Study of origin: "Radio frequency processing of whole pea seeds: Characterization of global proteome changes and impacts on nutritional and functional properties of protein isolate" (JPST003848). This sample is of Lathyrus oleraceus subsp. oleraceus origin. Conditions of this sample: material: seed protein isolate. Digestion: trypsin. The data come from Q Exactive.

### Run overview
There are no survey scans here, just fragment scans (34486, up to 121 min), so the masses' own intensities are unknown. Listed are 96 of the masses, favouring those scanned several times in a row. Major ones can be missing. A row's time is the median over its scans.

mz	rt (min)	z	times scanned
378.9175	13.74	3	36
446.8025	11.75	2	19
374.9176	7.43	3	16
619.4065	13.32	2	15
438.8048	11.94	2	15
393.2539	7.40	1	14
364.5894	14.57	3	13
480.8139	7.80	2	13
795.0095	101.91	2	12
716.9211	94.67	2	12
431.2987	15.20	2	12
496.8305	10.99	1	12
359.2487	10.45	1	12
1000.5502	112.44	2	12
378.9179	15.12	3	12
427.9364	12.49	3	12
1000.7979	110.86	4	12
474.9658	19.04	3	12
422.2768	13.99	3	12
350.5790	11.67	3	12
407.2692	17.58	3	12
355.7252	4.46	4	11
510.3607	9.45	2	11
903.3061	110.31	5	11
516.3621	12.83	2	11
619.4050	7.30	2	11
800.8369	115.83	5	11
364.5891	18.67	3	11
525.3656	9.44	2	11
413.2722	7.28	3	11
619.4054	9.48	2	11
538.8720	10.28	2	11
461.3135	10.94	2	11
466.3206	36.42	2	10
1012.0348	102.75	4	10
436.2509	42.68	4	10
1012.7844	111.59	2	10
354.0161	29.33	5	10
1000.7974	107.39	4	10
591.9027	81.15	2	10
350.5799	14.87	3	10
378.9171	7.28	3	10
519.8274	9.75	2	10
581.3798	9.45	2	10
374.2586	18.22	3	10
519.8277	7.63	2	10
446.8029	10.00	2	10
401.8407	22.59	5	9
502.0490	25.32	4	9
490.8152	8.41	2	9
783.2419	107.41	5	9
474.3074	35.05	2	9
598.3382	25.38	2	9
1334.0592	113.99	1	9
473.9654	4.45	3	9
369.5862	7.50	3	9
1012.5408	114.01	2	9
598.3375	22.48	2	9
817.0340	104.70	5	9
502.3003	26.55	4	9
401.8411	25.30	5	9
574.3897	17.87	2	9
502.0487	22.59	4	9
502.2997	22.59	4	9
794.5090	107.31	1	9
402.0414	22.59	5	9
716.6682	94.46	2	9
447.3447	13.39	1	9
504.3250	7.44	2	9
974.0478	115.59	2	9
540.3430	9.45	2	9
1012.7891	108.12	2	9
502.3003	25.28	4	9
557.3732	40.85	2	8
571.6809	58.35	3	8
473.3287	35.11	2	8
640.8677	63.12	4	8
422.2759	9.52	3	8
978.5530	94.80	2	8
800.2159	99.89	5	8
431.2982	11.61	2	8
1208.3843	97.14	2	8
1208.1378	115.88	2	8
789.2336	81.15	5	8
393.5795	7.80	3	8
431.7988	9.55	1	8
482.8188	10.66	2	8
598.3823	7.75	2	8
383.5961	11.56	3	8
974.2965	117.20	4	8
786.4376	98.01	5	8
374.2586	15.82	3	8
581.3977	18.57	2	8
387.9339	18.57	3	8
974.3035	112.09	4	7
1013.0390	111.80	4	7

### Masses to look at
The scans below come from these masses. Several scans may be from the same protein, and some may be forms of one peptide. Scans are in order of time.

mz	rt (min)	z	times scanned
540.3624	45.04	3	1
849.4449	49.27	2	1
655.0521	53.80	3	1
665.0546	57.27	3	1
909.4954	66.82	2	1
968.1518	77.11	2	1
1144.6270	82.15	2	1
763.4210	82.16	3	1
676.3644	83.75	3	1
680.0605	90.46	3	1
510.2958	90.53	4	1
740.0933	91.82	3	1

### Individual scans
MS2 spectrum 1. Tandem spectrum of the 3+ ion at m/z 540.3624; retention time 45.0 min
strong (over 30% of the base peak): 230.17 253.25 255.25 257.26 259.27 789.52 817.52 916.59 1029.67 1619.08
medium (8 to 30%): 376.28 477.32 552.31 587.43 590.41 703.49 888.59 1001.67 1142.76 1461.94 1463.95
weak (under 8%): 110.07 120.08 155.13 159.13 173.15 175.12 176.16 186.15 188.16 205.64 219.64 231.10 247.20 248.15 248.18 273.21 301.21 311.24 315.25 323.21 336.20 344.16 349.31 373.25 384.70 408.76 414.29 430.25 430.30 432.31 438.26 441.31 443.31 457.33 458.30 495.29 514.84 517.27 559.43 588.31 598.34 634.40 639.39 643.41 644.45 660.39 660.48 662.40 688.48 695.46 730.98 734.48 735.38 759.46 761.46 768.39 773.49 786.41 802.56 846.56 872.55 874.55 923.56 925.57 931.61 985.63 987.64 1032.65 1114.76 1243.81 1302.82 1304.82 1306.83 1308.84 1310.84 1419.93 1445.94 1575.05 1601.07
Fragment matches: y1+ +K(tmt) (376.28) | y2+ +T (477.32) | y3+ +L (590.41) | y4+ +L (703.49) | y5+ +V (802.56) | y6+ +E (931.61) | y7+ +T (1032.65) | b1+ +(tmt)-K(tmt) (587.43) | b2+ +T (688.48) | b3+ +E (817.52) | b4+ +V (916.59) | b5+ +L (1029.67) | b6+ +L (1142.76) | b7+ +T (1243.81) | a1+ (559.43) | a2+ (660.48) | a3+ (789.52) | a4+ (888.59) | a5+ (1001.67) | a6+ (1114.76) | p+ (1619.08) | cleaved tag (230.17)
Ranked matches:
1. (tmt)-K(tmt)TEVLLTK(tmt) (confident, 99%)

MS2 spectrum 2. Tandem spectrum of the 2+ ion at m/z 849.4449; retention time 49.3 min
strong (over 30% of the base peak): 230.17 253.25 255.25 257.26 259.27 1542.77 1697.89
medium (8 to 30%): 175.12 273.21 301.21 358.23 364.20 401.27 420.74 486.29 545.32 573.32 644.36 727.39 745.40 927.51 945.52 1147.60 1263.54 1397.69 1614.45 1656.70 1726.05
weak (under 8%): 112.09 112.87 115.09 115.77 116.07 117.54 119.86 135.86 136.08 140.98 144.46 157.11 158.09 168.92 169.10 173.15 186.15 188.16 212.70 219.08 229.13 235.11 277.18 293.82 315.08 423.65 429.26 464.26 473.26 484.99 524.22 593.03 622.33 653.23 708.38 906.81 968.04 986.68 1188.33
Fragment matches: y1+ +R (175.12) | y6+ (622.33) | y15+ (1397.69) | b1+ +(tmt)-A (301.21) | b2+ +G (358.23) | b3+ +A (429.26) | b4+ +G (486.29) | b5+ +S (573.32) | b6+ +A (644.36) | b7+ +T (745.40) | b9+ +LS (945.52) | b11+ +MA (1147.60) | y1-H2O+ (157.11) | y1-NH3+ (158.09) | y2-NH3+ (229.13) | b7-H2O+ (727.39) | b9-H2O+ (927.51) | a1+ (273.21) | a3+ (401.27) | a5+ (545.32) | p+ (1697.89) | R-NH3 immonium (112.09) | Y immonium (136.08) | cleaved tag (230.17)
Ranked matches:
1. (tmt)-AGAGSATLSMAYAAAR (confident, 99%)

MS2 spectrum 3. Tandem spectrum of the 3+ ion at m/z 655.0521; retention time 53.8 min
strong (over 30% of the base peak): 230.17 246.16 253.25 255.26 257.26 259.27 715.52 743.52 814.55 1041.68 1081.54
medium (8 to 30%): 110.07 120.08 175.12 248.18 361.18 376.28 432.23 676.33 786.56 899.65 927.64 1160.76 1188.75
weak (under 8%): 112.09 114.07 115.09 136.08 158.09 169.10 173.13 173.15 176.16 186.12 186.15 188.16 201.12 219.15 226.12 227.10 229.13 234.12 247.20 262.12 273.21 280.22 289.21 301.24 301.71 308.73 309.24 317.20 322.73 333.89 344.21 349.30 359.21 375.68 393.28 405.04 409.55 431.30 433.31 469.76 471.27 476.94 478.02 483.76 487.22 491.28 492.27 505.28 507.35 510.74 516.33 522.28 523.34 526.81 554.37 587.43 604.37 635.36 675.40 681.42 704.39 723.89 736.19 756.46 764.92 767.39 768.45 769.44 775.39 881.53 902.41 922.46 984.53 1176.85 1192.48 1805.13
Fragment matches: y1+ +R (175.12) | y2+ +A (246.16) | y3+ +D (361.18) | y6+ +TVD (676.33) | y7+ +V (775.39) | y8+ +F (922.46) | b1+ +(tmt)-K(tmt) (587.43) | b2++ +G (322.73) | b3+ +V (743.52) | b4+ +A (814.55) | b5+ +I (927.64) | b6+ +N (1041.68) | b7+ +F (1188.75) | y1-NH3+ (158.09) | y2-NH3+ (229.13) | a3+ (715.52) | a4+ (786.56) | a5+ (899.65) | a7+ (1160.76) | R-NH3 immonium (112.09) | F immonium (120.08) | cleaved tag (230.17)
Ranked matches:
1. (tmt)-K(tmt)GVAINFVTVDDAR (confident, 99%)

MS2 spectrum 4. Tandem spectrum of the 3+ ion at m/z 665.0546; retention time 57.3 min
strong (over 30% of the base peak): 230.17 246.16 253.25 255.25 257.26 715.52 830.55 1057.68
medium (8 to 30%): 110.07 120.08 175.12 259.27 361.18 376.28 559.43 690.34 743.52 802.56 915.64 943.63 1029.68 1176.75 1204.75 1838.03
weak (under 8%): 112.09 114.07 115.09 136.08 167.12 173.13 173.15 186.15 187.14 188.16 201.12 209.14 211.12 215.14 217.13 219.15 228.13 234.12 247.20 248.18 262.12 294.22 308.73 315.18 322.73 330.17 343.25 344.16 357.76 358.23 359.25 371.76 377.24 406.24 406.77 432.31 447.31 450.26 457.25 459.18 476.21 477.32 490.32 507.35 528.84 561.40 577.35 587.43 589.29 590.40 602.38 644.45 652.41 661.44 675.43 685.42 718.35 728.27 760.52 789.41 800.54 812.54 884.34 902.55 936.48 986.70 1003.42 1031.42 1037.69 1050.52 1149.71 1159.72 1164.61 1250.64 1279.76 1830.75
Fragment matches: y1+ +R (175.12) | y2+ +A (246.16) | y3+ +D (361.18) | y4+ +D (476.21) | y5+ +L (589.29) | y6+ +T (690.34) | y7+ +V (789.41) | y8+ +F (936.48) | y9+ +N (1050.52) | y11+ +SI (1250.64) | b1+ +(tmt)-K(tmt) (587.43) | b1++ (294.22) | b2+ +G (644.45) | b2++ (322.73) | b3+ +V (743.52) | b4+ +S (830.55) | b5+ +I (943.63) | b6+ +N (1057.68) | b7+ +F (1204.75) | b8++ +V (652.41) | y3-NH3+ (344.16) | y4-NH3+ (459.18) | b4-H2O+ (812.54) | b4-H2O++ (406.77) | a1+ (559.43) | a3+ (715.52) | a5+ (915.64) | a6+ (1029.68) | a7+ (1176.75) | internal-SI-CO (173.13) | internal-TL-CO (187.14) | internal-SI (201.12) | internal-TL (215.14) | internal-IN (228.13) | internal-NF-CO (234.12) | internal-NF (262.12) | internal-TLD (330.17) | R-NH3 immonium (112.09) | F immonium (120.08) | cleaved tag (230.17)
Ranked matches:
1. (tmt)-K(tmt)GVSINFVTLDDAR (confident, 99%)

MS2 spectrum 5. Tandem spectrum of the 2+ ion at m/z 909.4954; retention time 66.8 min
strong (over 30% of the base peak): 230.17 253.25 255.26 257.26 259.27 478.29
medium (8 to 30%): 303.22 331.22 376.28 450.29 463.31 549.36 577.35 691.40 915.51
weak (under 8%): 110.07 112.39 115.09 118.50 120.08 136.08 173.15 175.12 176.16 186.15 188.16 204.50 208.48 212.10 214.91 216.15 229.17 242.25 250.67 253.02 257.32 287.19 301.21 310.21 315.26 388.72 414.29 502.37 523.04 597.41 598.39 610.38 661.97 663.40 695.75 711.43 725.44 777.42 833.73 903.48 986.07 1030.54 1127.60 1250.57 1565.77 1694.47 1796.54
Fragment matches: y1+ +K(tmt) (376.28) | y2+ +S (463.31) | y3+ +F (610.38) | y4+ +T (711.43) | y6+ +GF (915.51) | y7+ +N(deam) (1030.54) | y8+ +P (1127.60) | b1+ +(tmt)-T (331.22) | b2+ +F (478.29) | b3+ +V (577.35) | b4+ +N (691.40) | b6+ +PN(deam) (903.48) | a1+ (303.22) | a2+ (450.29) | a3+ (549.36) | a4+ (663.40) | F immonium (120.08) | cleaved tag (230.17)
Ranked matches:
1. (tmt)-TFVNPN(deam)GFTFSK(tmt) (confident, 99%)

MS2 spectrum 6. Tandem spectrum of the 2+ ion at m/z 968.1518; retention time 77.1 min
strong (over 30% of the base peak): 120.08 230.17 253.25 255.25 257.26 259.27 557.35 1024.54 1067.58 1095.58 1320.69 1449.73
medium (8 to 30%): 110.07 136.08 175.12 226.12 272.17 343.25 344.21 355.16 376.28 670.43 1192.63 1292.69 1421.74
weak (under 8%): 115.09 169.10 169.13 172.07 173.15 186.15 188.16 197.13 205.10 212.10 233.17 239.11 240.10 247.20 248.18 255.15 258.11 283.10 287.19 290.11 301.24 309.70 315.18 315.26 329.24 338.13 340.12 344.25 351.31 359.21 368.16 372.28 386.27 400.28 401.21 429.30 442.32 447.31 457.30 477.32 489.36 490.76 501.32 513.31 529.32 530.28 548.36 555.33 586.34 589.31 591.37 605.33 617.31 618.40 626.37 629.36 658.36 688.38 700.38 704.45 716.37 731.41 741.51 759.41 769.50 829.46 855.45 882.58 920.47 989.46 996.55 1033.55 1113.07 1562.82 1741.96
Fragment matches: no ion series assigned
Ranked matches: no peptide assigned
Seems to contain ions of: (tmt)-NIENYGLAVLEIK(tmt) [z=2] - y1+ (376.28) | b2+ (457.30) | y2+ (489.36) | b3+ (586.34) | y3+ (618.40) | b4+ (700.38) | b6+ (920.47) | b7+ (1033.55)

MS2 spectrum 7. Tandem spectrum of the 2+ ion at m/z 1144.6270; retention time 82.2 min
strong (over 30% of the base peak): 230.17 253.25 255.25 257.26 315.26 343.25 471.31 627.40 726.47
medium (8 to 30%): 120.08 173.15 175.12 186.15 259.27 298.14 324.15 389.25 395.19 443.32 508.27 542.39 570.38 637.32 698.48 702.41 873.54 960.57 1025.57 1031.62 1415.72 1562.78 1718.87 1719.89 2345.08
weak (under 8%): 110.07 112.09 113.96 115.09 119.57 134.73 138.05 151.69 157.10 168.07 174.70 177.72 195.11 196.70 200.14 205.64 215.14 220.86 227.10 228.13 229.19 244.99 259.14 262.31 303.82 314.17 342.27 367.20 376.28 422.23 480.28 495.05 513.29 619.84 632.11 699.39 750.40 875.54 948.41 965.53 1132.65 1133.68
Fragment matches: y1+ +R (175.12) | y3+ +IT (389.25) | y6+ +ALE (702.41) | y9+ +PPE (1025.57) | y9++ (513.29) | y13+ (1415.72) | y14+ +F (1562.78) | y16+ +GV (1718.87) | b1+ +(tmt)-I (343.25) | b2+ +Q (471.31) | b3+ +V (570.38) | b4+ +G (627.40) | b5+ +V (726.47) | b6+ +F (873.54) | b7+ +S (960.57) | b8+ +A (1031.62) | b9+ +T (1132.65) | y2-NH3+ (259.14) | a1+ (315.26) | a2+ (443.32) | a3+ (542.39) | a5+ (698.48) | internal-VG (157.10) | internal-PP (195.11) | internal-QV-CO (200.14) | internal-IT (215.14) | internal-PE (227.10) | internal-QV (228.13) | internal-PEA (298.14) | internal-EAL (314.17) | internal-PPE (324.15) | internal-PPEA (395.19) | internal-PPEAL (508.27) | internal-PPEALE (637.32) | R-NH3 immonium (112.09) | F immonium (120.08) | cleaved tag (230.17) | y16+ 13C (1719.89)
Ranked matches:
1. (tmt)-IQVGVFSATMPPEALEITR (confident, 99%)

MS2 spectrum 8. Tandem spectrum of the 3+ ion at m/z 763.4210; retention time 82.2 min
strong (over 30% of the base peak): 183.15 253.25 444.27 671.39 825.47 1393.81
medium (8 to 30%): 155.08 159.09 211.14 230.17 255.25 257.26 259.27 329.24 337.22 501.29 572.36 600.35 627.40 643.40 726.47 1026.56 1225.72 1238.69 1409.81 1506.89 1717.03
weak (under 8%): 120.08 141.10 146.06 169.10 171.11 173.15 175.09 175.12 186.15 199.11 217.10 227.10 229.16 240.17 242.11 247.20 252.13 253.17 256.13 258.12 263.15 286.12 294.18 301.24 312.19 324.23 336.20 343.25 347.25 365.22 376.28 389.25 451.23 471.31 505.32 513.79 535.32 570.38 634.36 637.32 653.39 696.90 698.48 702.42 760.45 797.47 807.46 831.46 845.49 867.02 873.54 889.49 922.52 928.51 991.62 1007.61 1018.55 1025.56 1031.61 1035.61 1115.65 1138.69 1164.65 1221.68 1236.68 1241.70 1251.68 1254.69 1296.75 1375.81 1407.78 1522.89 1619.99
Same neutral mass as scan 7, in a different charge state and at about the same time. The peaks in common include that scan's b4+, b5+, b6+, b8+, y1+, y3+, y6+ and y9+.
Fragment matches: y1+ +R (175.12) | y3+ +IT (389.25) | y6+ +ALE (702.42) | y7+ +E (831.46) | y8+ +P (928.51) | y9+ +P (1025.56) | b1+ +(tmt)-I (343.25) | b2+ +Q (471.31) | b3+ +V (570.38) | b4+ +G (627.40) | b5+ +V (726.47) | b6+ +F (873.54) | b8+ +SA (1031.61) | a5+ (698.48) | F immonium (120.08) | cleaved tag (230.17)
Ranked matches:
1. (tmt)-IQVGVFSATMPPEALEITR (fairly confident, 90%)

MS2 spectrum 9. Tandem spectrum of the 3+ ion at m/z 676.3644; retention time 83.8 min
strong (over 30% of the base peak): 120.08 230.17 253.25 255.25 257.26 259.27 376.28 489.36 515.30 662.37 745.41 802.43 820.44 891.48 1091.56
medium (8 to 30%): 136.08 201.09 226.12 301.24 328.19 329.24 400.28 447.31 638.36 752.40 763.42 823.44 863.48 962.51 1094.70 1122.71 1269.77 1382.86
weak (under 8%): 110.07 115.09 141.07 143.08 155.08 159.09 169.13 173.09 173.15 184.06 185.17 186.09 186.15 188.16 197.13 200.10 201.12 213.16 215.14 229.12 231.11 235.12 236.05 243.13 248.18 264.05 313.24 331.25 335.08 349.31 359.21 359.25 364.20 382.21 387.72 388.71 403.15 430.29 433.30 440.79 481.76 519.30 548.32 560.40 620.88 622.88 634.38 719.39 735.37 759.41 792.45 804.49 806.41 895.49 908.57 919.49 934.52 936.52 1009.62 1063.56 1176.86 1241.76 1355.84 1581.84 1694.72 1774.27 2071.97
Fragment matches: y1+ +K[+229.1629] (376.28) | y2+ +L (489.36) | y3+ +C[+45.9877] (638.36) | y4+ +N (752.40) | y5+ +A (823.44) | y6+ +L (936.52) | b1+ +[+229.1629]-V (329.24) | b2+ +A (400.28) | b3+ +D (515.30) | b4+ +F (662.37) | b5+ +T (763.42) | b6+ +G (820.44) | b7+ +A (891.48) | b8+ +A (962.51) | b9+ +E (1091.56) | y1-NH3+ (359.25) | y4-NH3+ (735.37) | y5-NH3+ (806.41) | y6-NH3+ (919.49) | b5-H2O+ (745.41) | b6-H2O+ (802.43) | a1+ (301.24) | a4+ (634.38) | a7+ (863.48) | a8+ (934.52) | a9+ (1063.56) | internal-AA-CO (115.09) | internal-AA (143.08) | internal-AE-CO (173.09) | internal-AN (186.09) | internal-GAA (200.10) | internal-AE (201.09) | internal-EL-CO (215.14) | internal-NC[+45.9877]-CO (236.05) | internal-EL (243.13) | internal-NC[+45.9877] (264.05) | internal-ANC[+45.9877] (335.08) | F immonium (120.08) | cleaved tag (230.17)
Ranked matches:
1. [+229.1629]-VADFTGAAELANC[+45.9877]LK[+229.1629] (fairly confident, 90%)

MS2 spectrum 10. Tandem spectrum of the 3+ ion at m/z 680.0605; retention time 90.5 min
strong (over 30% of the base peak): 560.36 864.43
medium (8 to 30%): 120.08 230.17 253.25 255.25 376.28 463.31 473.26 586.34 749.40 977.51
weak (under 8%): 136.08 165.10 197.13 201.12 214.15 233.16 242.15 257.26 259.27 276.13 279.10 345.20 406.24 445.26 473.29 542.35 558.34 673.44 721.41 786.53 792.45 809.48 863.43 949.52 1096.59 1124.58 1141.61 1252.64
Fragment matches: y1+ +K(tmt) (376.28) | y2+ +S (463.31) | y3+ +P (560.36) | y4+ +L (673.44) | y5+ +L (786.53) | b1+ +(tmt)-D (345.20) | b2+ +Q (473.26) | b3+ +I (586.34) | b4+ +Y (749.40) | b5+ +D (864.43) | b6+ +I (977.51) | b7+ +F (1124.58) | b8+ +Q (1252.64) | y3-H2O+ (542.35) | a2+ (445.26) | a3+ (558.34) | a4+ (721.41) | a6+ (949.52) | a7+ (1096.59) | internal-QI-CO (214.15) | internal-QI (242.15) | internal-FQ (276.13) | internal-YD (279.10) | F immonium (120.08) | Y immonium (136.08) | cleaved tag (230.17)
Ranked matches:
1. (tmt)-DQIYDIFQLLPSK(tmt) (confident, 99%)

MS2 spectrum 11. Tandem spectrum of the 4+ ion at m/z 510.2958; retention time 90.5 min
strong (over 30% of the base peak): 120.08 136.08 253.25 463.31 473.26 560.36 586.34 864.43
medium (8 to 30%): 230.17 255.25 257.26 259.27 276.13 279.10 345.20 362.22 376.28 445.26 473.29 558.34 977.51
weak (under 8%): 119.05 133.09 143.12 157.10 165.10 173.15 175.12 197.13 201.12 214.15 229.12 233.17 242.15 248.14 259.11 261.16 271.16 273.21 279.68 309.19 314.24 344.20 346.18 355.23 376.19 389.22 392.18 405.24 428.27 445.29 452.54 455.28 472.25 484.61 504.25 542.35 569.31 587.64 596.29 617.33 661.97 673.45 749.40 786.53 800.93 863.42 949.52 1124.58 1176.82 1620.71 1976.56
The same neutral mass as scan 10, at another charge and at about the same time. Shared peaks include scan 10's b5+, b6+, b7+, y1+, y2+, y3+, y4+ and y5+.
Fragment matches: y1+ +K(tmt) (376.28) | y2+ +S (463.31) | y3+ +P (560.36) | y4+ +L (673.45) | y5+ +L (786.53) | b1+ +(tmt)-D (345.20) | b2+ +Q (473.26) | b3+ +I (586.34) | b4+ +Y (749.40) | b5+ +D (864.43) | b6+ +I (977.51) | b7+ +F (1124.58) | y2-H2O+ (445.29) | y3-H2O+ (542.35) | b3-NH3+ (569.31) | a2+ (445.26) | a3+ (558.34) | a6+ (949.52) | internal-DI-CO (201.12) | internal-QI-CO (214.15) | internal-DI (229.12) | internal-IF-CO (233.17) | internal-QI (242.15) | internal-FQ-CO (248.14) | internal-IF (261.16) | internal-FQ (276.13) | internal-YD (279.10) | internal-QLL (355.23) | internal-DIF (376.19) | internal-IFQ (389.22) | internal-IYD (392.18) | internal-DIFQ (504.25) | F immonium (120.08) | Y immonium (136.08) | cleaved tag (230.17)
Ranked matches:
1. (tmt)-DQIYDIFQLLPSK(tmt) (confident, 99%)

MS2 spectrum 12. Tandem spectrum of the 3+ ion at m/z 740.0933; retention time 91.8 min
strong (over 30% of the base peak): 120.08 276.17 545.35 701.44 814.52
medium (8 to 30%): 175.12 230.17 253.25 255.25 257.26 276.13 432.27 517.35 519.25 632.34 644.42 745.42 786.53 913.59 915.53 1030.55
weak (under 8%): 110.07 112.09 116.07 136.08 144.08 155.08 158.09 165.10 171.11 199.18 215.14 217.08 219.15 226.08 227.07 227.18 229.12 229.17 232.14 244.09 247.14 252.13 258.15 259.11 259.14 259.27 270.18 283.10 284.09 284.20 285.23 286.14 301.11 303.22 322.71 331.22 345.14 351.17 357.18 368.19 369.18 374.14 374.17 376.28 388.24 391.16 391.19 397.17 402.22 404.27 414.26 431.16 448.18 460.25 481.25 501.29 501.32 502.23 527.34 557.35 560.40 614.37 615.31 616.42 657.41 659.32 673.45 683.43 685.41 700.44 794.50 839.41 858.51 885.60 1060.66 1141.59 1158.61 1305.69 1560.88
Fragment matches: y1+ +R (175.12) | y2+ +T (276.17) | y3+ +D (391.19) | y5+ +GA (519.25) | y6+ +L (632.34) | y7+ +I (745.42) | y8+ +I (858.51) | y9+ +G (915.53) | y10+ +D (1030.55) | y11+ +Q (1158.61) | y12+ +F (1305.69) | b1+ +(tmt)-T (331.22) | b2+ +T (432.27) | b3+ +I (545.35) | b4+ +V (644.42) | b5+ +G (701.44) | b6+ +L (814.52) | b7+ +V (913.59) | b8+ +F (1060.66) | y1-NH3+ (158.09) | y2-H2O+ (258.15) | y2-NH3+ (259.14) | y3-NH3+ (374.17) | y5-NH3+ (502.23) | y6-NH3+ (615.31) | y11-NH3+ (1141.59) | b2-H2O+ (414.26) | b3-H2O+ (527.34) | b5-H2O+ (683.43) | a1+ (303.22) | a2+ (404.27) | a3+ (517.35) | a4+ (616.42) | a6+ (786.53) | a7+ (885.60) | internal-GL (171.11) | internal-II-CO (199.18) | internal-TI (215.14) | internal-DT (217.08) | internal-VF-CO (219.15) | internal-II (227.18) | internal-QD (244.09) | internal-VF (247.14) | internal-IVG (270.18) | internal-FQ (276.13) | internal-GII (284.20) | internal-DGI (286.14) | internal-QDG (301.11) | internal-GADT (345.14) | internal-LGAD (357.18) | internal-FQD (391.16) | internal-FQDG (448.18) | R-NH3 immonium (112.09) | F immonium (120.08) | cleaved tag (230.17)
Ranked matches:
1. (tmt)-TTIVGLVFQDGIILGADTR (confident, 99%)

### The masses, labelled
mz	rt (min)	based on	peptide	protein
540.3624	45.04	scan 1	(tmt)-K(tmt)TEVLLTK(tmt)	Proteasome subunit beta (A0A9D5B5E5)
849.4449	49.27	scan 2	(tmt)-AGAGSATLSMAYAAAR	nemdh
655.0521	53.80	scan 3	(tmt)-K(tmt)GVAINFVTVDDAR	a variant or close relative of RNA helicase (Q8H1A5)
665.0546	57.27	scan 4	(tmt)-K(tmt)GVSINFVTLDDAR	a variant or close relative of RNA helicase (Q8H1A5)
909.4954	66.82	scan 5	(tmt)-TFVNPN(deam)GFTFSK(tmt)	Proteasome subunit beta (A0A9D5B5E5)
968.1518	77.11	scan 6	unassigned	-
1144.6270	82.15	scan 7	(tmt)-IQVGVFSATMPPEALEITR	RNA helicase (Q8H1A5)
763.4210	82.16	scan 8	(tmt)-IQVGVFSATMPPEALEITR	RNA helicase (Q8H1A5)
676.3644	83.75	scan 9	[+229.1629]-VADFTGAAELANC[+45.9877]LK[+229.1629]	nemdh
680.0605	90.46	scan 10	(tmt)-DQIYDIFQLLPSK(tmt)	RNA helicase (Q8H1A5)
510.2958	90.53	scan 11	(tmt)-DQIYDIFQLLPSK(tmt)	RNA helicase (Q8H1A5)
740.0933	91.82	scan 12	(tmt)-TTIVGLVFQDGIILGADTR	Proteasome subunit beta (A0A9D5B5E5)

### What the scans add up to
- Scans 1, 5 and 12: 3 peptides of Proteasome subunit beta (KIW84_035184, A0A9D5B5E5). These scans cover residues 39-57 and 234-253 of its 271 residues.
- Scans 2 and 9: 2 peptides of malate dehydrogenase (nemdh, O81609). These scans cover residues 132-146 and 297-312 of its 398 residues.
- Scans 3, 4, 7, 8, 10 and 11: 4 peptides of RNA helicase (KIW84_013648, Q8H1A5) or of its close relatives.